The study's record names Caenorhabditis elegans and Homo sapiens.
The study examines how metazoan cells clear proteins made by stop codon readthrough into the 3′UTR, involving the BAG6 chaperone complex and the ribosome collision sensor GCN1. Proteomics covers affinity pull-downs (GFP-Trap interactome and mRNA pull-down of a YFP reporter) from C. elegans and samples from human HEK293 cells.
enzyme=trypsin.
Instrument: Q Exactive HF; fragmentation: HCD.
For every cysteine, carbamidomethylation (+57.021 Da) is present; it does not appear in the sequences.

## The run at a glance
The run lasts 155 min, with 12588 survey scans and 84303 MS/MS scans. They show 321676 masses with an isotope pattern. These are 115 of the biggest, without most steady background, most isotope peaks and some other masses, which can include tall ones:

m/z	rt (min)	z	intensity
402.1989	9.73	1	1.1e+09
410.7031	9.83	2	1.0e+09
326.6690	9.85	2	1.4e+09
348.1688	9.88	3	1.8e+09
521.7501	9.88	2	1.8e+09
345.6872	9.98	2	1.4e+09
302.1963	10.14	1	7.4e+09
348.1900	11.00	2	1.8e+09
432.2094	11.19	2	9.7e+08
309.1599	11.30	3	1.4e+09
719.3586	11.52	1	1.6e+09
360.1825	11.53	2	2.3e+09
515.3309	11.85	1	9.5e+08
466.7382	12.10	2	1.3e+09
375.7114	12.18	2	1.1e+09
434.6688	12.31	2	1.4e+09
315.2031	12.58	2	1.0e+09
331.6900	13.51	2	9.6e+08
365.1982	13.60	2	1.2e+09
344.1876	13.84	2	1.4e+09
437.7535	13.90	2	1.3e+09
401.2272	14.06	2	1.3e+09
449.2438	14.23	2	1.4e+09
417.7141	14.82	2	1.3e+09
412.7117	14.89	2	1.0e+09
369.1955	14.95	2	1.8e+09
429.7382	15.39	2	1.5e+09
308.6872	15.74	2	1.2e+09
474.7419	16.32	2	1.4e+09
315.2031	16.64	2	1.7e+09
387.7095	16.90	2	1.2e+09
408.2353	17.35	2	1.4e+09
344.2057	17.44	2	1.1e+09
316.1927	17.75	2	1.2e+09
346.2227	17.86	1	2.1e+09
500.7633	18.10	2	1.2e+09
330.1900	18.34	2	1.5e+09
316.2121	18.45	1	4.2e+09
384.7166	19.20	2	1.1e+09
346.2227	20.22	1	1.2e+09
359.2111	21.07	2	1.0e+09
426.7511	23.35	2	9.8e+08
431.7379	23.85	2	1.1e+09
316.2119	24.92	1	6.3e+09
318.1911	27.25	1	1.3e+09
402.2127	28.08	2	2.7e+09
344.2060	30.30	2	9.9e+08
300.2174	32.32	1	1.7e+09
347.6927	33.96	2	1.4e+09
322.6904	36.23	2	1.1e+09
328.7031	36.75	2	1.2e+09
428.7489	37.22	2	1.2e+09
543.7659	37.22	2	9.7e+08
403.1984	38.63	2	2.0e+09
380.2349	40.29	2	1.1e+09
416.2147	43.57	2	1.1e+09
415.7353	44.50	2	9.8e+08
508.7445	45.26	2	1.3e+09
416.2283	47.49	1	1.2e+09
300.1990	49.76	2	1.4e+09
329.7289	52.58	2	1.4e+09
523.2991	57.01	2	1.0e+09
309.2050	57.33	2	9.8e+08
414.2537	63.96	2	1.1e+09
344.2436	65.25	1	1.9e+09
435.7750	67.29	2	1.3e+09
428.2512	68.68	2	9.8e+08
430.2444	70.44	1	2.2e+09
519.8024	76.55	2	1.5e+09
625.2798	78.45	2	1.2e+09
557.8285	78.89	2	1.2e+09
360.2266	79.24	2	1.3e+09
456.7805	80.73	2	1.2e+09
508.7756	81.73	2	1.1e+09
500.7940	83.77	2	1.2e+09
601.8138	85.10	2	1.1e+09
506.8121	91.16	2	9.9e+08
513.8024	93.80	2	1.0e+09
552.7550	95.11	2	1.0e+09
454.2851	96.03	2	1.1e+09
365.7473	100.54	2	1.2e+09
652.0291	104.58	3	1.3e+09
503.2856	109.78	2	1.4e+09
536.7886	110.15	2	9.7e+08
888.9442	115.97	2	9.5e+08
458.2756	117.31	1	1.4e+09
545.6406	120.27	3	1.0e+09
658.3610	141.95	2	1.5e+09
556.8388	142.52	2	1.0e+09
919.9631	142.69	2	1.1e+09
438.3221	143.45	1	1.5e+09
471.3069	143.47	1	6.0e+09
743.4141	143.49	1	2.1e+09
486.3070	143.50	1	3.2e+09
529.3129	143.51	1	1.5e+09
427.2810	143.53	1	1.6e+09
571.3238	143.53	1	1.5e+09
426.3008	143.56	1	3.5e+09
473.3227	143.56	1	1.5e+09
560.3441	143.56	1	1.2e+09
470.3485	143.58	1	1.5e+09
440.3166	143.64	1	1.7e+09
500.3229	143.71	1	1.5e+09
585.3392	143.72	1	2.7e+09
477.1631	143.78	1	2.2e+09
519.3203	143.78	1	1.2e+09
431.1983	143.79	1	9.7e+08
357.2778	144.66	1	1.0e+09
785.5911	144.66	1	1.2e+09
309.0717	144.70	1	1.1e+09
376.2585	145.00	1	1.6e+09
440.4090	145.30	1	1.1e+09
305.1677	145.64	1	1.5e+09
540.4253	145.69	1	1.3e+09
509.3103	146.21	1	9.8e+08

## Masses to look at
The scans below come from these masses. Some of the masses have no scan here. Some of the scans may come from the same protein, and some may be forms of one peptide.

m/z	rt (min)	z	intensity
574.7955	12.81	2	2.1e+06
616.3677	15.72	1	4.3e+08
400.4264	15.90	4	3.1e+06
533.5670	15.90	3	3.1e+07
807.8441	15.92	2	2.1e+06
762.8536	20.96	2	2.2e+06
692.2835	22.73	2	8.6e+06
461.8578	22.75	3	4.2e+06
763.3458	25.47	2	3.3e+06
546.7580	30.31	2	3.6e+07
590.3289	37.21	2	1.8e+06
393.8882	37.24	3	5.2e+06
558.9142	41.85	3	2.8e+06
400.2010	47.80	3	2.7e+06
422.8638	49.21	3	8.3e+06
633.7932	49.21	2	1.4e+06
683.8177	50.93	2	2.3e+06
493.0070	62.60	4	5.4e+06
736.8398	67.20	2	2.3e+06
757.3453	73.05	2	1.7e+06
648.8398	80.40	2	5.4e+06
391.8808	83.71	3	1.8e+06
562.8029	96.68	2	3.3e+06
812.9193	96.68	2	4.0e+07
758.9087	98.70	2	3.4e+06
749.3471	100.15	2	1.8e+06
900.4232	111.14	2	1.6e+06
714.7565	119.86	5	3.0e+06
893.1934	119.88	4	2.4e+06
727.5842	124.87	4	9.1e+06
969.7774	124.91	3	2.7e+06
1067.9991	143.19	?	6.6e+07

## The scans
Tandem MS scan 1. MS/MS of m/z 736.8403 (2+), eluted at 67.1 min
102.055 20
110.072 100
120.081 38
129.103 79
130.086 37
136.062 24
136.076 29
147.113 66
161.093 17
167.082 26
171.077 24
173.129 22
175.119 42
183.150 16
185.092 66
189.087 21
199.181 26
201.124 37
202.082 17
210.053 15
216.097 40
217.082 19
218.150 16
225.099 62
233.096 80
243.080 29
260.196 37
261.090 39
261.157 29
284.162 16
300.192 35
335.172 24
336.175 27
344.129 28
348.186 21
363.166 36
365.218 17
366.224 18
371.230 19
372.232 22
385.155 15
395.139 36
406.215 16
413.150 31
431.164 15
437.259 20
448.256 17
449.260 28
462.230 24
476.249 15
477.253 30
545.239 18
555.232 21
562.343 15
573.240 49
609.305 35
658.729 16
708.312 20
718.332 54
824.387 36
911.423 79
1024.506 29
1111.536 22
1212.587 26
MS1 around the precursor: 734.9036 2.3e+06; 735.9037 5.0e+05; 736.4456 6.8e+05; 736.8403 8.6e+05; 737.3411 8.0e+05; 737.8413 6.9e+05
Labelled peaks: 147.113 y1, 261.157 y2, 348.186 y3, 462.230 y4, 609.305 y5, 824.387 y7, 911.423 y8, 1024.506 y9, 1111.536 y10, 1212.587 y11, 261.090 b2, 129.103 y1-H2O, 130.086 y1-NH3, 243.080 b2-H2O, 344.129 b3-H2O, 431.164 b4-H2O, 102.055 a1, 233.096 a2, 363.166 internal SQF, 120.081 immonium F
Sequence: EMTSLSSQFNSNK 0.99
Protein: STI1 domain-containing protein (lsy-22, Q93616)

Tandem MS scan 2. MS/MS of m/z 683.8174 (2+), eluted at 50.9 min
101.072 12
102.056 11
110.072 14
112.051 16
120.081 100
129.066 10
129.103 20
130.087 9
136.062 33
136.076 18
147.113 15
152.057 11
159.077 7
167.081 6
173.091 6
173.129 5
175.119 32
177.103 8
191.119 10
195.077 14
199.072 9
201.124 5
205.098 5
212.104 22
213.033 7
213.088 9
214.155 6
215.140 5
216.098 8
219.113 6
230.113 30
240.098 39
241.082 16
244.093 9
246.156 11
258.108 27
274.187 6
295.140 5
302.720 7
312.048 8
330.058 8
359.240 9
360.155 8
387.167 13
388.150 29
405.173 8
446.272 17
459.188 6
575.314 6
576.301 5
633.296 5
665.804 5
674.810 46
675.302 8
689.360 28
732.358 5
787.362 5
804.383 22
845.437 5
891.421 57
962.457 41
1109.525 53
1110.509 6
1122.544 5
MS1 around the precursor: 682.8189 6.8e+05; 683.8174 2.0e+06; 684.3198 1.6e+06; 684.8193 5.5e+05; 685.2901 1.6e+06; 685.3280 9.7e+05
Labelled peaks: 175.119 y1, 246.156 y2, 359.240 y3, 446.272 y4, 575.314 y5, 689.360 y6, 804.383 y7, 891.421 y8, 962.457 y9, 1109.525 y10, 258.108 b2, 405.173 b3, 787.362 y7-NH3, 240.098 b2-H2O, 241.082 b2-NH3, 387.167 b3-H2O, 388.150 b3-NH3, 459.188 b4-NH3, 101.072 a1, 230.113 a2, 674.810 prec-H2O(2+), 675.302 prec-NH3(2+), 159.077 internal AS, 173.129 internal SL-CO, 191.119 internal FA-CO, 201.124 internal SL, 216.098 internal NE-CO, 219.113 internal FA, 244.093 internal NE, 102.056 immonium E, 120.081 immonium F
Sequence: QEFASDNESLAR 0.99
Protein: BRICHOS domain-containing protein C09F5.1 (C09F5.1, Q09231)

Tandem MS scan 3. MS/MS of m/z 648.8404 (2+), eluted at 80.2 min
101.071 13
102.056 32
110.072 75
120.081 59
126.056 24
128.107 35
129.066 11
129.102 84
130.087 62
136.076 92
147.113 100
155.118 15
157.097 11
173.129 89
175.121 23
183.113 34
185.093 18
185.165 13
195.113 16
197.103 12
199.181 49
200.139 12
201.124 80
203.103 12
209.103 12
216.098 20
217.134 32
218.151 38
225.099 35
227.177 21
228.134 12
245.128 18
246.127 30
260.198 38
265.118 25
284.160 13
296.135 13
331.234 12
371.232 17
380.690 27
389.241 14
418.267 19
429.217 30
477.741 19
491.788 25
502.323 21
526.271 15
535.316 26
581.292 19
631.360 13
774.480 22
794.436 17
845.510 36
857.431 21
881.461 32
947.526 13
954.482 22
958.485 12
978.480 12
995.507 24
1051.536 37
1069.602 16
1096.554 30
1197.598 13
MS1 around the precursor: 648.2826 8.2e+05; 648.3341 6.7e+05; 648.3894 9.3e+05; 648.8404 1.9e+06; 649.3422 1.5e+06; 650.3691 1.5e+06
Labelled peaks: 147.113 y1, 260.198 y2, 389.241 y3, 502.323 y4, 631.360 y5, 794.436 y6, 881.461 y7, 995.507 y8, 1096.554 y9, 1197.598 y10, 201.124 b2, 129.102 y1-H2O, 130.087 y1-NH3, 371.232 y3-H2O, 978.480 y8-NH3, 183.113 b2-H2O, 284.160 b3-H2O, 173.129 a2, 102.056 immonium E, 136.076 immonium Y
Sequence: VTTNSYELELK 0.99
Protein: Piwi domain-containing protein (vsra-1, A0ACB0XJX6)

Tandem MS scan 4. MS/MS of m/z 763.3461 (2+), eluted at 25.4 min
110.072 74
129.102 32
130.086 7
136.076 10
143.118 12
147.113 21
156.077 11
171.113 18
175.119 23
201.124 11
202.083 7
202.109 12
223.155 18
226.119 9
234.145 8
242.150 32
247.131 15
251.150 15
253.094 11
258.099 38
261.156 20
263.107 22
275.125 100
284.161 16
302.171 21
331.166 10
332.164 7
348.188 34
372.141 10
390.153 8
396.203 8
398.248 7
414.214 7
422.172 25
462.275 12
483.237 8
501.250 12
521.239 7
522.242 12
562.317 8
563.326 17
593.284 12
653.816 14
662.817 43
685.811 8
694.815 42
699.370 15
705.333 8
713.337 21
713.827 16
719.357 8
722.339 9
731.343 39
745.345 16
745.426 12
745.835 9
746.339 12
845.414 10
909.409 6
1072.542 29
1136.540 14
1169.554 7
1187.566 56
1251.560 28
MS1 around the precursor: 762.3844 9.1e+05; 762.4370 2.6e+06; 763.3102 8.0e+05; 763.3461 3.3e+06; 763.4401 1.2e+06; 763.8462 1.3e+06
Labelled peaks: 175.119 y1, 909.409 y9, 1136.540 y12, 1251.560 y13, 694.815 y14(2+), 275.125 b2, 390.153 b3, 845.414 y9-CH4SO, 1072.542 y12-CH4SO, 1187.566 y13-CH4SO, 662.817 y14-CH4SO(2+), 685.811 y14-H2O(2+), 372.141 b3-H2O, 247.131 a2, 731.343 prec-CH4SO(2+), 202.083 internal GSG, 110.072 immonium H
Sequence: HHN[+0.9840]GGIGSGISM[+15.9949]GER 0.80
Protein: SXP/RAL-2 family protein Ani s 5-like cation-binding domain-containing protein (srlf-7, Q18577), if the peptide is right

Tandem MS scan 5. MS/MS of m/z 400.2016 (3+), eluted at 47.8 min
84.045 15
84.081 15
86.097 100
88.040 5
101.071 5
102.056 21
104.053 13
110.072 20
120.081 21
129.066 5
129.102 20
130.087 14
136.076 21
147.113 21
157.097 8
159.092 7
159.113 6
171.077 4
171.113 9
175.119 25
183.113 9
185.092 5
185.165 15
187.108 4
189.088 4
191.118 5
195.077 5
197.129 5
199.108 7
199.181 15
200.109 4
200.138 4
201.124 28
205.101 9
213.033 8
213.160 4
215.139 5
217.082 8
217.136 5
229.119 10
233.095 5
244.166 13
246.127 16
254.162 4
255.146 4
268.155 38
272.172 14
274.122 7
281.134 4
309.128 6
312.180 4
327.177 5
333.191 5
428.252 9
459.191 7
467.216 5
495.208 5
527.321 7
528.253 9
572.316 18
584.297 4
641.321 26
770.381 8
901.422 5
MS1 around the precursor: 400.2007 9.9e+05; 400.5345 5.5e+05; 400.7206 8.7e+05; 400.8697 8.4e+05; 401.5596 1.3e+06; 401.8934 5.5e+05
Labelled peaks: 147.113 y1, 333.191 y2, 584.297 y5, 641.321 y6, 229.119 b2, 129.102 y1-H2O, 130.087 y1-NH3, 201.124 a2, 84.045 immonium E-H2O, 84.081 immonium K-NH3, 86.097 immonium L/I, 88.040 immonium D, 102.056 immonium E, 110.072 immonium H, 159.092 immonium W
Sequence: VETDIGGGHWK 0.75
Protein: BRICHOS domain-containing protein C09F5.1 (C09F5.1, Q09231), if the peptide is right

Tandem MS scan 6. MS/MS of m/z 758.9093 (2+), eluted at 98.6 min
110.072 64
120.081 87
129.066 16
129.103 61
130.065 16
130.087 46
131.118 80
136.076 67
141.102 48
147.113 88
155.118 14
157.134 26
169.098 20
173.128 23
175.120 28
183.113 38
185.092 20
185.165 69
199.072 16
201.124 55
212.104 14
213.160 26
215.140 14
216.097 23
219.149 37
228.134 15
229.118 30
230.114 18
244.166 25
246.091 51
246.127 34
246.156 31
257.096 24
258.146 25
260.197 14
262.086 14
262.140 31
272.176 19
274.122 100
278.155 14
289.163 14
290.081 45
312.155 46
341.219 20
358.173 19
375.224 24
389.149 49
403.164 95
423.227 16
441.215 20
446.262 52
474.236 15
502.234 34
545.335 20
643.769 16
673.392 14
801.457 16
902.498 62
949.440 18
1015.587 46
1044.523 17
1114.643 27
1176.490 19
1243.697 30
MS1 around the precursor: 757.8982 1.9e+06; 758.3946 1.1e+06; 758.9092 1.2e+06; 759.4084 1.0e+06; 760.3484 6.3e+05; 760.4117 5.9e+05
Labelled peaks: 147.113 y1, 262.140 y2, 375.224 y3, 446.262 y4, 545.335 y5, 673.392 y6, 801.457 y7, 902.498 y8, 1015.587 y9, 1114.643 y10, 1243.697 y11, 274.122 b2, 403.164 b3, 502.234 b4, 129.103 y1-H2O, 130.087 y1-NH3, 246.127 a2, 474.236 a4, 358.173 internal TQQ, 389.149 internal CEV
Sequence: LCEVITQQVALDK 0.99
Protein: Piwi domain-containing protein (vsra-1, A0ACB0XJX6)

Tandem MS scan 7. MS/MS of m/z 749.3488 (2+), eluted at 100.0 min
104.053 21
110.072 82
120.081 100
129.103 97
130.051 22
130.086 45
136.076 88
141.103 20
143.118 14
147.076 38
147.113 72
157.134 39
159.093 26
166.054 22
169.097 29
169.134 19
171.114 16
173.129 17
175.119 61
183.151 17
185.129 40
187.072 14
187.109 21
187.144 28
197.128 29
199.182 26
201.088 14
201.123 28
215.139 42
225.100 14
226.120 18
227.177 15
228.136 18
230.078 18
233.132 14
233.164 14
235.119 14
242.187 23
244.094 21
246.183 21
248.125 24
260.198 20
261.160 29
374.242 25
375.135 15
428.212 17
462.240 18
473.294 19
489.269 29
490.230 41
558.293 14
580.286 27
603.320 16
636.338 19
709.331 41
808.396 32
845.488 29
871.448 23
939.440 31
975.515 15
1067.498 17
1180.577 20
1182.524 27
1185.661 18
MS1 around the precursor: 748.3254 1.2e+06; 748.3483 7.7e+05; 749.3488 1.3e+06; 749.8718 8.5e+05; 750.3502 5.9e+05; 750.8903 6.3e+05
Labelled peaks: 175.119 y1, 580.286 y5, 709.331 y6, 808.396 y7, 939.440 y8, 1067.498 y9, 1182.524 y10, 185.129 b2, 157.134 a2, 375.135 internal MDQ, 104.053 immonium M, 136.076 immonium Y
Sequence: ALMDQMVEANYGR 0.99
Protein: Major facilitator superfamily (MFS) profile domain-containing protein (CELE_T08B1.1, A0A0K3AVV4)

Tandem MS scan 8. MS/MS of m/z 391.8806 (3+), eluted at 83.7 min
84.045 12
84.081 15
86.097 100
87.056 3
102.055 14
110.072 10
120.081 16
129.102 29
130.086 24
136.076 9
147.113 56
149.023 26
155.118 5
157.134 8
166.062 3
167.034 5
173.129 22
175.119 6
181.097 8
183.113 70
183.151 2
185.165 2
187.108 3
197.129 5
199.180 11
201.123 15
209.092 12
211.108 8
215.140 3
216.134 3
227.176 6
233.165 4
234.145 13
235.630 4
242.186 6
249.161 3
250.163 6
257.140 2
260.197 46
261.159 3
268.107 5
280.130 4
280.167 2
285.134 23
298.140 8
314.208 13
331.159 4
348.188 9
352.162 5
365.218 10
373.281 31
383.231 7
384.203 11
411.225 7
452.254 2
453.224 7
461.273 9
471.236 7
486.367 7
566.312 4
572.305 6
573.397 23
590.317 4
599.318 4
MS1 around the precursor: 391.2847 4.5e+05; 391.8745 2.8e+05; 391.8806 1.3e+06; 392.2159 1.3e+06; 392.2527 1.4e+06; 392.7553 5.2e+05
Labelled peaks: 147.113 y1, 234.145 y2, 348.188 y3, 461.273 y4, 590.317 y5, 285.134 b2, 384.203 b3, 471.236 b4, 129.102 y1-H2O, 130.086 y1-NH3, 216.134 y2-H2O, 331.159 y3-NH3, 572.305 y5-H2O, 453.224 b4-H2O, 566.312 b5-H2O, 257.140 a2, 84.045 immonium E-H2O, 84.081 immonium K-NH3, 86.097 immonium L/I, 87.056 immonium N, 102.055 immonium E, 110.072 immonium H, 120.081 immonium F
Sequence: FHVSIELNSK 0.99
Protein: Piwi domain-containing protein (vsra-1, A0ACB0XJX6)

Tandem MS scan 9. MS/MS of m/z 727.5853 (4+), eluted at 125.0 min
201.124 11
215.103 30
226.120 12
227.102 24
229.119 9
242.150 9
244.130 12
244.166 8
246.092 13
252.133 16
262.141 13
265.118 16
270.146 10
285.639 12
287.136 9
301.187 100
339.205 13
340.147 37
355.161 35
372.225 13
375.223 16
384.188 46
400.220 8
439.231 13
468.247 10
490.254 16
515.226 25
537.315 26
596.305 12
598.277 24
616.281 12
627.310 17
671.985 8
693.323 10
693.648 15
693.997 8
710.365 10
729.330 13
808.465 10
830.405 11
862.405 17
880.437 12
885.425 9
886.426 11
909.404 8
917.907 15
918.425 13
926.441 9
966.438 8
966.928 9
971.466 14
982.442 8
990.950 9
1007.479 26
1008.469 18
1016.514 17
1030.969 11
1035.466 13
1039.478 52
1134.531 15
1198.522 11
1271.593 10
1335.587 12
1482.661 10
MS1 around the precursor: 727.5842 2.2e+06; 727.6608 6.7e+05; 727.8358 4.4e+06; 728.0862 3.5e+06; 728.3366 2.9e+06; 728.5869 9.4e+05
Labelled peaks: 262.141 y2, 375.223 y3, 490.254 y4, 627.310 y5, 1035.466 y8, 1198.522 y9, 1335.587 y10, 1482.661 y11, 862.405 y13(2+), 926.441 y14(2+), 990.950 y15(2+), 1039.478 y16(2+), 693.323 y16(3+), 215.103 b2, 598.277 b6, 729.330 b7, 244.130 y2-H2O, 971.466 y8-CH4SO, 1134.531 y9-CH4SO, 1271.593 y10-CH4SO, 830.405 y13-CH4SO(2+), 917.907 y14-NH3(2+), 982.442 y15-NH3(2+), 1007.479 y16-CH4SO(2+), 1030.969 y16-NH3(2+), 909.404 b9-H2O, 252.133 internal PTA-H2O, 270.146 internal PTA, 287.136 internal TAN, 355.161 internal PEQ, 384.188 internal PTAN, 468.247 internal PEQL, 596.305 internal PEQLQ, 616.281 internal PTANMT
Sequence: VDPTANMTPEQLQFHYFNM[+15.9949]HDLDK 0.99
Protein: EF-hand domain-containing protein (CELE_F55A11.1, Q20796)

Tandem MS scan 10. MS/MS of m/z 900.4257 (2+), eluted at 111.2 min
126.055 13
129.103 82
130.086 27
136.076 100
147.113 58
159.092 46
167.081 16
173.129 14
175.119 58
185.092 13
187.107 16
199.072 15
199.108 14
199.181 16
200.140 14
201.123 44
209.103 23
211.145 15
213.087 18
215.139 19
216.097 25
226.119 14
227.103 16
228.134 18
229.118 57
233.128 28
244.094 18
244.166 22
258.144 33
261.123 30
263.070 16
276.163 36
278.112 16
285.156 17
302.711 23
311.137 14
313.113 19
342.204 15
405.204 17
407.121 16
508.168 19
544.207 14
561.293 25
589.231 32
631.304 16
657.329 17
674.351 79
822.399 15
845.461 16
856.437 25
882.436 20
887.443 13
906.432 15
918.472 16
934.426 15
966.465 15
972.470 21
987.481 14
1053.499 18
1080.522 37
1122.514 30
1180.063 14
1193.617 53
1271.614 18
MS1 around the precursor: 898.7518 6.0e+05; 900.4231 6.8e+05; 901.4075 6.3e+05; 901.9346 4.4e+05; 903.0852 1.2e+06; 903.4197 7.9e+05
Labelled peaks: 147.113 y1, 561.293 y5, 966.465 y8, 1080.522 y9, 1193.617 y10, 407.121 b4, 508.168 b5, 129.103 y1-H2O, 130.086 y1-NH3, 258.144 y2-H2O, 589.231 b6-H2O, 136.076 immonium Y
Sequence: SGM[+15.9949]DTVINYELGEVEK 0.90
Protein: Glycosyl hydrolase family 13 catalytic domain-containing protein (atgp-2, O45298)

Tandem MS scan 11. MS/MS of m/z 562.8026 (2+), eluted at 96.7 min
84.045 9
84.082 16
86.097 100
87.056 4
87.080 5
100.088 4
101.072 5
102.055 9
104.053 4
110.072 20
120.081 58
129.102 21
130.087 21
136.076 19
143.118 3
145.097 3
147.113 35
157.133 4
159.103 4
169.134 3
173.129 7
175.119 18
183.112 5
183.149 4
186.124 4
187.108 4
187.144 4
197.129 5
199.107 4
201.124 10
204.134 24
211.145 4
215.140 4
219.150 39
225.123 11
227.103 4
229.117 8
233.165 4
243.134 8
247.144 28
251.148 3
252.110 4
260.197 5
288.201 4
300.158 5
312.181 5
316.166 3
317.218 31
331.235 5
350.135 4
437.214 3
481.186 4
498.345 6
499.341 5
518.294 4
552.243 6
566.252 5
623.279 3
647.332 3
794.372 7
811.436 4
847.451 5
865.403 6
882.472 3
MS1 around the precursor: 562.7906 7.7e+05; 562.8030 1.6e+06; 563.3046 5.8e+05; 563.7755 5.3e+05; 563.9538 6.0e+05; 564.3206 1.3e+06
Labelled peaks: 147.113 y1, 260.197 y2, 331.235 y3, 811.436 y7, 882.472 y8, 243.134 b2, 566.252 b5, 794.372 b7, 865.403 b8, 129.102 y1-H2O, 130.087 y1-NH3, 225.123 b2-H2O, 102.055 a1, 215.140 a2, 300.158 internal LAD, 437.214 internal LADH, 84.082 immonium K-NH3, 86.097 immonium L/I, 110.072 immonium H
Sequence: [+42.0106]-SLADHIDAIK 0.99
Protein: STI1 domain-containing protein (lsy-22, Q93616)

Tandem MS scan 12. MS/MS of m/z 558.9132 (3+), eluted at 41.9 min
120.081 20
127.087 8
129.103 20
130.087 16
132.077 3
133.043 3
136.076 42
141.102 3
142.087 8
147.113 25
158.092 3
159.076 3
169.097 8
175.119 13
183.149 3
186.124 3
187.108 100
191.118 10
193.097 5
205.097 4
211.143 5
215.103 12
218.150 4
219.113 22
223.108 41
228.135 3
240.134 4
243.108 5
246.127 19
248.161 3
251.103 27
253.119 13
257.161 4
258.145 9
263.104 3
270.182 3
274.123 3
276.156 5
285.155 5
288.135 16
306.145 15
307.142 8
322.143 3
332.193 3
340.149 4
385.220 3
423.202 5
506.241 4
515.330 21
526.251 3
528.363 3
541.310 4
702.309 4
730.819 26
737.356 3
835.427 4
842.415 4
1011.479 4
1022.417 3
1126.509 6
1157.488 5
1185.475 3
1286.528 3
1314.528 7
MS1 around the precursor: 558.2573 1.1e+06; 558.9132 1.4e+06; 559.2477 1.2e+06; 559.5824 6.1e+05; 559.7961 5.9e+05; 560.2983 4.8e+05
Labelled peaks: 147.113 y1, 276.156 y2, 526.251 y4, 1011.479 y8, 506.241 y8(2+), 1126.509 y9, 702.309 y12(2+), 730.819 y13(2+), 215.103 b2, 129.103 y1-H2O, 130.087 y1-NH3, 258.145 y2-H2O, 187.108 a2, 136.076 immonium Y
Sequence: DVGGGYDAERESYEK 0.99
Protein: t-SNARE coiled-coil homology domain-containing protein (syx-18, O76413)

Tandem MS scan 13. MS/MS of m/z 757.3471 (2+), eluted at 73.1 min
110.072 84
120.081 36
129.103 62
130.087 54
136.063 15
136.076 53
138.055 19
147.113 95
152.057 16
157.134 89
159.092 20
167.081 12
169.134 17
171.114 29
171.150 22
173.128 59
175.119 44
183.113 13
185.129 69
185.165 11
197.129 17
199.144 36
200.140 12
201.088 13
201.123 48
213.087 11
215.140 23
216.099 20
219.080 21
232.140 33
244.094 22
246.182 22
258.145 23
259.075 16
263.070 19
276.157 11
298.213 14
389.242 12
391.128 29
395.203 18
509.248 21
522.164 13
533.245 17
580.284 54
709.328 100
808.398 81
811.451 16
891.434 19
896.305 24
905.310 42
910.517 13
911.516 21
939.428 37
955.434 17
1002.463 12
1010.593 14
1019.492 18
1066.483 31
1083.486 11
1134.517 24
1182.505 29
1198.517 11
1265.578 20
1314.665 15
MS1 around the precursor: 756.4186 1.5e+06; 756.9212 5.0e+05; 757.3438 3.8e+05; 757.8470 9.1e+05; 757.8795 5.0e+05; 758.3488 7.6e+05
Against scan 7, the neutral mass is about 16.00 Da heavier. Recurring here: that scan's b2, y1, y5, y6 and y7. Moved by the same mass: scan 7's y8 to 955.434, y9 to 1083.486, y10 to 1198.517.
Labelled peaks: 175.119 y1, 232.140 y2, 395.203 y3, 509.248 y4, 580.284 y5, 709.328 y6, 808.398 y7, 955.434 y8, 1083.486 y9, 1198.517 y10, 185.129 b2, 891.434 y8-CH4SO, 1019.492 y9-CH4SO, 533.245 y9-H2O(2+), 1134.517 y10-CH4SO, 157.134 a2, 391.128 internal DQM[+15.9949], 136.076 immonium Y
Sequence: ALMDQM[+15.9949]VEANYGR 0.98
Protein: Major facilitator superfamily (MFS) profile domain-containing protein (CELE_T08B1.1, A0A0K3AVV4)

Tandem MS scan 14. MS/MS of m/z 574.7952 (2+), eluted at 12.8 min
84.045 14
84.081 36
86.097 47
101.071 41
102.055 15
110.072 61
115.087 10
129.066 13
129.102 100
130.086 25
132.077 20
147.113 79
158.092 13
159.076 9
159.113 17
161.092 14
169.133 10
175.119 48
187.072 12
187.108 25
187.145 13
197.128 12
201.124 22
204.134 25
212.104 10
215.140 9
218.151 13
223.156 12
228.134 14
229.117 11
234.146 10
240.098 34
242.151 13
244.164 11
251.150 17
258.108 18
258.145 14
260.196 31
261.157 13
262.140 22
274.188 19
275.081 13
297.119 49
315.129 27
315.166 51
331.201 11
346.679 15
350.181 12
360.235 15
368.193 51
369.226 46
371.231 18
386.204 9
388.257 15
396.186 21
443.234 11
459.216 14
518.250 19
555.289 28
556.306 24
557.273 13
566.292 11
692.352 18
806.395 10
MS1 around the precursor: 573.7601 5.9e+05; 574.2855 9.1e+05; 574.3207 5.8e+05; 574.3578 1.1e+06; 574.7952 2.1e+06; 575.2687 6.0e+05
Labelled peaks: 175.119 y1, 369.226 y3, 555.289 y5, 692.352 y6, 346.679 y6(2+), 806.395 y7, 518.250 y9(2+), 215.140 b2, 158.092 y1-NH3, 459.216 y8-NH3(2+), 197.128 b2-H2O, 187.145 a2, 84.045 immonium E-H2O, 86.097 immonium L/I, 101.071 immonium Q, 102.055 immonium E, 110.072 immonium H
Sequence: LTQNHGEPPR 0.90
Protein: Piwi domain-containing protein (vsra-1, A0ACB0XJX6)

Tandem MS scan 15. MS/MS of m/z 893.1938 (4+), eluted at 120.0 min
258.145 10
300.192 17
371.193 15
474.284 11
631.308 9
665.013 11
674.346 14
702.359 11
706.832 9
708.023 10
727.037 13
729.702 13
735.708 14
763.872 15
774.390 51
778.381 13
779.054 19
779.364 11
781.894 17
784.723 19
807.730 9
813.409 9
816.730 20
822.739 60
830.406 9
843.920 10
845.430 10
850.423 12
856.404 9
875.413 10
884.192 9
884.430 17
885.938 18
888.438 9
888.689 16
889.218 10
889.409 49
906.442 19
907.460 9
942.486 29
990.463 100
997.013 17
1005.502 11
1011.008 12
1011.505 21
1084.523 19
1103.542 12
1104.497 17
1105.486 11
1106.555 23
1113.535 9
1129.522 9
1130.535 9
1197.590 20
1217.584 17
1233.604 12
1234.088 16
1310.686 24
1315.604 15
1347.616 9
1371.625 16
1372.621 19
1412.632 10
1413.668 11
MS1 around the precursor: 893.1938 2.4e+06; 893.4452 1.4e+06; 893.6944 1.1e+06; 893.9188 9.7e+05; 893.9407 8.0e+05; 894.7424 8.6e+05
Labelled peaks: 474.284 y3, 774.390 y6, 889.409 y7, 990.463 y8, 1103.542 y9, 1217.584 y10, 371.193 b6(2+), 856.404 b7, 1084.523 b9, 1197.590 b10, 1310.686 b11, 781.894 b13(2+), 850.423 b14(2+), 885.938 b15(2+), 942.486 b16(2+), 1011.008 b17(2+), 674.346 b17(3+), 708.023 b18(3+), 784.723 b20(3+), 1233.604 b21(2+), 822.739 b21(3+), 1234.088 y21-H2O(2+), 888.438 prec-H2O(4+), 888.689 prec-NH3(4+), 1011.505 b17(2+)+i
Sequence: VLEQDRDVELIHDHALHTTENITDGNEWIR selected as M+1 0.98
Protein: t-SNARE coiled-coil homology domain-containing protein (syx-18, O76413)

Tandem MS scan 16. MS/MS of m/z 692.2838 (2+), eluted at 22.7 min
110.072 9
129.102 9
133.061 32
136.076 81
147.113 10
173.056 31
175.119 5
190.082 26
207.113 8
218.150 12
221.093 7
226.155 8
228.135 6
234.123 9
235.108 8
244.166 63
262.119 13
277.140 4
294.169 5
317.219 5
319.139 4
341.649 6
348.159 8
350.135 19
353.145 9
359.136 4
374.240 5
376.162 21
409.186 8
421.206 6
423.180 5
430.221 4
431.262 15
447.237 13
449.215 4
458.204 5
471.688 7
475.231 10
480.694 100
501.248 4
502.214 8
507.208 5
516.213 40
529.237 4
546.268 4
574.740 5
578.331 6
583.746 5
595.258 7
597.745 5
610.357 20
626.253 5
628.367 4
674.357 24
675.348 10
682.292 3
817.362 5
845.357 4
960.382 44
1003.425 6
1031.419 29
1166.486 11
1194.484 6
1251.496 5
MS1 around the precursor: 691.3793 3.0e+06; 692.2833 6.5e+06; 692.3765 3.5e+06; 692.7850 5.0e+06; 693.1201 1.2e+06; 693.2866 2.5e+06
Labelled peaks: 133.061 y1, 190.082 y2, 353.145 y3, 294.169 b2, 595.258 b5, 682.292 b6, 341.649 b6(2+), 845.357 b7, 423.180 b7(2+), 960.382 b8, 480.694 b8(2+), 1031.419 b9, 516.213 b9(2+), 1194.484 b10, 597.745 b10(2+), 1251.496 b11, 626.253 b11(2+), 173.056 y2-NH3, 277.140 b2-NH3, 471.688 b8-H2O(2+), 507.208 b9-H2O(2+), 817.362 a7, 1003.425 a9, 1166.486 a10, 207.113 internal AY-CO, 221.093 internal YG, 235.108 internal AY, 350.135 internal YDA, 110.072 immonium H, 136.076 immonium Y
Sequence: HRDGESYDAYGN 0.99
Protein: SXP/RAL-2 family protein Ani s 5-like cation-binding domain-containing protein (srlf-7, Q18577)

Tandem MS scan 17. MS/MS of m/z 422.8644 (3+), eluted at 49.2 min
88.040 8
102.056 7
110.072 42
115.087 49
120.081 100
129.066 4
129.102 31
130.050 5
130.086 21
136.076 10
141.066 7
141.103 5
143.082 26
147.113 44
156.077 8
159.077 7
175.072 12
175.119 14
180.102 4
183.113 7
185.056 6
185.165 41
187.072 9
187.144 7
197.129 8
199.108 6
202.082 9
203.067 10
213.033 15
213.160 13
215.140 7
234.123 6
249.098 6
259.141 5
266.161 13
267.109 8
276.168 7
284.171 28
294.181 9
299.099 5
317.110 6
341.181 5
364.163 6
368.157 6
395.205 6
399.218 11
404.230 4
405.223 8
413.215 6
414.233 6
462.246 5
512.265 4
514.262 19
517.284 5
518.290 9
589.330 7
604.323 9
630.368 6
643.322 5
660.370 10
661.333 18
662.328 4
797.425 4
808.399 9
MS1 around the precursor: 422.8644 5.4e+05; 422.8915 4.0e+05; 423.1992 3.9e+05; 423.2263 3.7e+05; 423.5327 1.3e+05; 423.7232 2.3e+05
Labelled peaks: 147.113 y1, 284.171 y2, 413.215 y3, 514.262 y4, 661.333 y5, 808.399 y6, 143.082 b2, 129.102 y1-H2O, 130.086 y1-NH3, 266.161 y2-H2O, 395.205 y3-H2O, 643.322 y5-H2O, 115.087 a2, 159.077 internal AD-CO, 175.072 internal DS-CO, 185.056 internal DS-H2O, 187.072 internal AD, 202.082 internal SN, 203.067 internal DS, 249.098 internal EH-H2O, 267.109 internal EH, 299.099 internal DSN-H2O, 317.110 internal DSN, 368.157 internal TEH, 88.040 immonium D, 102.056 immonium E, 110.072 immonium H, 120.081 immonium F
Sequence: AADSNFFTEHK 0.99
Protein: Glycosyl hydrolase family 13 catalytic domain-containing protein (atgp-2, O45298)

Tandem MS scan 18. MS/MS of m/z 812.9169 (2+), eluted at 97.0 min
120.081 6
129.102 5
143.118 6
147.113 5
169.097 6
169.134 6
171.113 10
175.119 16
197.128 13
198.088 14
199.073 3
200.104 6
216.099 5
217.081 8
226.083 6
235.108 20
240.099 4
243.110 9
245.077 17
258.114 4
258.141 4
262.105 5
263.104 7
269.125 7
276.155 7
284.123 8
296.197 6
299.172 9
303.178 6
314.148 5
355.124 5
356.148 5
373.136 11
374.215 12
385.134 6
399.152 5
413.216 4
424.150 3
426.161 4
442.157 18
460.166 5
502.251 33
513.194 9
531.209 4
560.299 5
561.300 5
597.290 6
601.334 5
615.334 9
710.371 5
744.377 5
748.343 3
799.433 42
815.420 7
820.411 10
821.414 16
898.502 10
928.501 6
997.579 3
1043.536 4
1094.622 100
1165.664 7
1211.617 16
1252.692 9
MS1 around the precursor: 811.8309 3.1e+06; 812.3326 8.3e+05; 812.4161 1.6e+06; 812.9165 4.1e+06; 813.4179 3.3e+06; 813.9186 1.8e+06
Labelled peaks: 175.119 y1, 601.334 y5, 799.433 y7, 898.502 y8, 997.579 y9, 1094.622 y10, 1165.664 y11, 1252.692 y12, 245.077 b2, 373.136 b3, 460.166 b4, 531.209 b5, 355.124 b3-H2O, 442.157 b4-H2O, 513.194 b5-H2O, 217.081 a2, 169.097 internal AP, 169.134 internal PV-CO, 197.128 internal PV, 198.088 internal QS-H2O, 216.099 internal QS, 296.197 internal PVV
Sequence: DEQSAPVVPTPELSR 0.99
Protein: Piwi domain-containing protein (vsra-1, A0ACB0XJX6)
Apparently also in the isolation window: VAQNPADLAELPEEK (2+, m/z 812.42): 147.113 y1, 171.113 b2, 276.155 y2, 299.172 b3, 413.216 b4, 502.251 y4, 615.334 y5, 744.377 y6, 815.420 y7, 928.501 y8, 1211.617 y11

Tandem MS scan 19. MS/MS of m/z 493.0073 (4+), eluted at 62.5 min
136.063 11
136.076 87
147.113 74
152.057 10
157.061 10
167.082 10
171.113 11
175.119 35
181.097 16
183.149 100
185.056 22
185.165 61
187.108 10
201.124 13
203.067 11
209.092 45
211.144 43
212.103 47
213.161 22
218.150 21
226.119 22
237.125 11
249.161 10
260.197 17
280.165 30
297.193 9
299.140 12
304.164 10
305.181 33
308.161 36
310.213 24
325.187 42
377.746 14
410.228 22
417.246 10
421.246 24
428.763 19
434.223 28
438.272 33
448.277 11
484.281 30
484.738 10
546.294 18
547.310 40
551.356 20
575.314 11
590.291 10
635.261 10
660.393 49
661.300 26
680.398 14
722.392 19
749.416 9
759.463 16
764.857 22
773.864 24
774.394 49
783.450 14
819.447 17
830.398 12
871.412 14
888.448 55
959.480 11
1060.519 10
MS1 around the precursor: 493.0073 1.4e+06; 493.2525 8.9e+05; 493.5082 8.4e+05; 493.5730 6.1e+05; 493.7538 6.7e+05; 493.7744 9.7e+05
Labelled peaks: 147.113 y1, 260.197 y2, 448.277 y4, 959.480 y9, 1060.519 y10, 773.864 y14(2+), 830.398 y15(2+), 211.144 b2, 310.213 b3, 590.291 y11-H2O(2+), 764.857 y14-H2O(2+), 183.149 a2, 136.076 immonium Y
Sequence: PIVIYADHTSEGTHSTLK 0.80
Protein: Piwi domain-containing protein (vsra-1, A0ACB0XJX6), if the peptide is right

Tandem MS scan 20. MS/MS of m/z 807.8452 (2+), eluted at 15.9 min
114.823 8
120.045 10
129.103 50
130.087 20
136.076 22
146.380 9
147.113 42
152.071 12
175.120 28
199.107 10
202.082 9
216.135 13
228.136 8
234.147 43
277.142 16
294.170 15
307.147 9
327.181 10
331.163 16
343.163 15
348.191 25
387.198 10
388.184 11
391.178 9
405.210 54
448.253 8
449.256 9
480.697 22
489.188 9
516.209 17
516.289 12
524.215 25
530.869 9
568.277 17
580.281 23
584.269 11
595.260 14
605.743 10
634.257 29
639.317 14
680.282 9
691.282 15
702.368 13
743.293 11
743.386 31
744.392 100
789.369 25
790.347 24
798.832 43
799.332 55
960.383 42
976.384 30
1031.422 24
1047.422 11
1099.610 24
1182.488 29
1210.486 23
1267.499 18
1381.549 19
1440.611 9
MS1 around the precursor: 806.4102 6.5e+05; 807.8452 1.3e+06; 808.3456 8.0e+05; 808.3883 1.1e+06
Labelled peaks: none made
Sequence: not identified

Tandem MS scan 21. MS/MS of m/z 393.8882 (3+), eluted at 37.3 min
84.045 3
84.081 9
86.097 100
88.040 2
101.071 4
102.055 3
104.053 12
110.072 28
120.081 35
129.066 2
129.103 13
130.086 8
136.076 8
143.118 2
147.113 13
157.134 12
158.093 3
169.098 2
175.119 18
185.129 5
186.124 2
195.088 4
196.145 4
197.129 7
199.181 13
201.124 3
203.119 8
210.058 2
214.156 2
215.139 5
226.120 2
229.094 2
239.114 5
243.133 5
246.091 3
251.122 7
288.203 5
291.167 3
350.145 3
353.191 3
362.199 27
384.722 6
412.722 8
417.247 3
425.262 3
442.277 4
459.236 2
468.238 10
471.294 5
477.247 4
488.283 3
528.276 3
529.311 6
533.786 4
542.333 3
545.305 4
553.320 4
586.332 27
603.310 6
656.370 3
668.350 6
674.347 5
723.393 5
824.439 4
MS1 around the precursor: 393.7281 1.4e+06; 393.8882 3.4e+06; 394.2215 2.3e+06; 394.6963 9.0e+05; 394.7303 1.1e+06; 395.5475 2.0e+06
Labelled peaks: 175.119 y1, 288.203 y2, 442.277 y4, 529.311 y5, 586.332 y6, 723.393 y7, 362.199 y7(2+), 824.439 y8, 412.722 y8(2+), 477.247 y9(2+), 533.786 y10(2+), 158.093 y1-NH3, 353.191 y7-H2O(2+), 468.238 y9-H2O(2+), 199.181 a2, 195.088 internal HG, 215.139 internal IE-CO, 239.114 internal TH, 243.133 internal IE, 84.045 immonium E-H2O, 86.097 immonium L/I, 102.055 immonium E, 110.072 immonium H
Sequence: IIETHGSGPLR 0.99
Protein: BRICHOS domain-containing protein C09F5.1 (C09F5.1, Q09231)

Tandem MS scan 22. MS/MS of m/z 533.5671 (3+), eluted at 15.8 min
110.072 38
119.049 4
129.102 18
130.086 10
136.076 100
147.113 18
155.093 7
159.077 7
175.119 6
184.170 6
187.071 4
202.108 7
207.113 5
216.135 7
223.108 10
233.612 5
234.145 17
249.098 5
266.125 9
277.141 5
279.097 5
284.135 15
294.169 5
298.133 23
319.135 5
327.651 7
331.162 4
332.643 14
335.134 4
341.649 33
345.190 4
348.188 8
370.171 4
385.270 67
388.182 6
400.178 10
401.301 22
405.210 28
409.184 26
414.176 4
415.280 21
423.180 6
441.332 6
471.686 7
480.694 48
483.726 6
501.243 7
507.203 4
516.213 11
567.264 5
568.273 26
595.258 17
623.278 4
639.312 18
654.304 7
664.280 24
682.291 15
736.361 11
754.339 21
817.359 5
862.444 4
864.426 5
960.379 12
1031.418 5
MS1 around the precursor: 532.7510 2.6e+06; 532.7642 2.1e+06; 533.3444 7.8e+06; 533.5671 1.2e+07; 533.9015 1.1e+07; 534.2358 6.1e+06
Against scan 16, this peptide measures about 215.13 Da heavier. Shared peaks include that scan's b5, b6, b6(2+), b7(2+), b8, b8(2+), b9 and b9(2+). Shifted by that mass: scan 16's y1 to 348.188 (y3 here), y2 to 405.210 (y4 here), y3 to 568.273 (y5 here).
Labelled peaks: 147.113 y1, 234.145 y2, 348.188 y3, 405.210 y4, 568.273 y5, 639.312 y6, 754.339 y7, 294.169 b2, 233.612 b4(2+), 595.258 b5, 298.133 b5(2+), 682.291 b6, 341.649 b6(2+), 423.180 b7(2+), 960.379 b8, 480.694 b8(2+), 1031.418 b9, 516.213 b9(2+), 129.102 y1-H2O, 130.086 y1-NH3, 216.135 y2-H2O, 331.162 y3-NH3, 388.182 y4-NH3, 277.141 b2-NH3, 664.280 b6-H2O, 332.643 b6-H2O(2+), 414.176 b7-H2O(2+), 471.686 b8-H2O(2+), 507.203 b9-H2O(2+), 567.264 a5, 159.077 internal GE-CO, 187.071 internal GE, 279.097 internal YD, 335.134 internal YGN, 110.072 immonium H, 136.076 immonium Y
Sequence: HRDGESYDAYGNSK 0.99
Protein: SXP/RAL-2 family protein Ani s 5-like cation-binding domain-containing protein (srlf-7, Q18577)

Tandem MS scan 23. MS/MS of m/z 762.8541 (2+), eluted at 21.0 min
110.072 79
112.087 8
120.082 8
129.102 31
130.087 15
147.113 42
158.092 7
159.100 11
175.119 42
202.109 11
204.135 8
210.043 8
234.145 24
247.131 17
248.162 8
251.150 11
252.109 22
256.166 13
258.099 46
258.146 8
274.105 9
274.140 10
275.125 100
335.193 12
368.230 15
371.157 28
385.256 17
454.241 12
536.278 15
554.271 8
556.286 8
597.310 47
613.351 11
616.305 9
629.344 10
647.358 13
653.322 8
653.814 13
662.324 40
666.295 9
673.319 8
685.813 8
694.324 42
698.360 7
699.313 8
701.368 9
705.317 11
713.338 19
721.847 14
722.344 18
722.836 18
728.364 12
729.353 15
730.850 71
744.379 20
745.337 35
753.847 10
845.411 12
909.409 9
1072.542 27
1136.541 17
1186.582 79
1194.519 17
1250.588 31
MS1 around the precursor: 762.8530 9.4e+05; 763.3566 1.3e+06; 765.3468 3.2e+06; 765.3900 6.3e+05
Labelled peaks: 175.119 y1, 909.409 y9, 1136.541 y12, 1250.588 y13, 694.324 y14(2+), 275.125 b2, 616.305 b6, 673.319 b7, 158.092 y1-NH3, 845.411 y9-CH4SO, 1072.542 y12-CH4SO, 1186.582 y13-CH4SO, 662.324 y14-CH4SO(2+), 685.813 y14-NH3(2+), 371.157 b3-H2O, 247.131 a2, 753.847 prec-H2O(2+), 258.146 internal IGS, 110.072 immonium H, 112.087 immonium R-NH3
Sequence: HHNGGIGSGISM[+15.9949]GER 0.90
Protein: SXP/RAL-2 family protein Ani s 5-like cation-binding domain-containing protein (srlf-7, Q18577)

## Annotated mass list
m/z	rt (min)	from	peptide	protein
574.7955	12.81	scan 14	LTQNHGEPPR	vsra-1
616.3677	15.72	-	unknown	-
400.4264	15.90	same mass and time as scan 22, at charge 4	HRDGESYDAYGNSK	srlf-7
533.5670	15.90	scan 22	HRDGESYDAYGNSK	srlf-7
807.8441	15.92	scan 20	unknown	-
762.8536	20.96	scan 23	HHNGGIGSGISM[+15.9949]GER	srlf-7
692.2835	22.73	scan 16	HRDGESYDAYGN	srlf-7
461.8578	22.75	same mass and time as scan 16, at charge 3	HRDGESYDAYGN	srlf-7
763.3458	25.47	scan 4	HHN[+0.9840]GGIGSGISM[+15.9949]GER (uncertain)	srlf-7, if the peptide is right
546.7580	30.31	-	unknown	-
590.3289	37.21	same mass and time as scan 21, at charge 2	IIETHGSGPLR	C09F5.1
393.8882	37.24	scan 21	IIETHGSGPLR	C09F5.1
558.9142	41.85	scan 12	DVGGGYDAERESYEK	syx-18
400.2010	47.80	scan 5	VETDIGGGHWK (uncertain)	C09F5.1, if the peptide is right
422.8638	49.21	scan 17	AADSNFFTEHK	atgp-2
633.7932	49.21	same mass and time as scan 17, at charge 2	AADSNFFTEHK	atgp-2
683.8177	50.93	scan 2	QEFASDNESLAR	C09F5.1
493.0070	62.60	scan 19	PIVIYADHTSEGTHSTLK (uncertain)	vsra-1, if the peptide is right
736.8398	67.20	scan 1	EMTSLSSQFNSNK	lsy-22
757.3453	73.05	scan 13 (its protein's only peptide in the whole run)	ALMDQM[+15.9949]VEANYGR	Major facilitator superfamily (MFS) profile domain-containing protein (A0A0K3AVV4) (rests on one peptide)
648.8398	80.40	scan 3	VTTNSYELELK	vsra-1
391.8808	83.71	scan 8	FHVSIELNSK	vsra-1
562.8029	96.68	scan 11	[+42.0106]-SLADHIDAIK	lsy-22
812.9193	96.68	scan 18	DEQSAPVVPTPELSR	vsra-1
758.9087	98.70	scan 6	LCEVITQQVALDK	vsra-1
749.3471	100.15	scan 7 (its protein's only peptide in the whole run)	ALMDQMVEANYGR	Major facilitator superfamily (MFS) profile domain-containing protein (A0A0K3AVV4) (rests on one peptide)
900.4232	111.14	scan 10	SGM[+15.9949]DTVINYELGEVEK	atgp-2
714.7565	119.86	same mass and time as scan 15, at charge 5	VLEQDRDVELIHDHALHTTENITDGNEWIR selected as M+1	syx-18
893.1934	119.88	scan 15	VLEQDRDVELIHDHALHTTENITDGNEWIR selected as M+1	syx-18
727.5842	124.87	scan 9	VDPTANMTPEQLQFHYFNM[+15.9949]HDLDK	EF-hand domain-containing protein (Q20796)
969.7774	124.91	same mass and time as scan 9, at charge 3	VDPTANMTPEQLQFHYFNM[+15.9949]HDLDK	EF-hand domain-containing protein (Q20796)
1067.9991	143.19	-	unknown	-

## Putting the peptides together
- Scans 1 and 11: 2 peptides of STI1 domain-containing protein (lsy-22, Q93616). These scans cover residues 2-11 and 13-25 of its 293 residues.
- Scans 2 and 21: 2 peptides of BRICHOS domain-containing protein C09F5.1 (C09F5.1, Q09231). These scans cover residues 142-152 and 198-209 of its 570 residues. Scan 5 may belong here too.
- Scans 3, 6, 8, 14 and 18: 5 peptides of Piwi domain-containing protein (vsra-1, A0ACB0XJX6). These scans cover residues 29-43, 89-99, 207-216, 420-429 and 610-622 of its 946 residues. Scan 19 may belong here too.
- Scans 10 and 17: 2 peptides of Glycosyl hydrolase family 13 catalytic domain-containing protein (atgp-2, O45298). These scans cover residues 261-271 and 381-396 of its 647 residues.
- Scans 12 and 15: 2 peptides of t-SNARE coiled-coil homology domain-containing protein (syx-18, O76413). These scans cover residues 286-300 and 354-383 of its 415 residues.
- Scans 16, 22 and 23: 3 peptides of SXP/RAL-2 family protein Ani s 5-like cation-binding domain-containing protein (srlf-7, Q18577). These scans cover residues 214-242 of its 251 residues. Scan 4 may belong here too.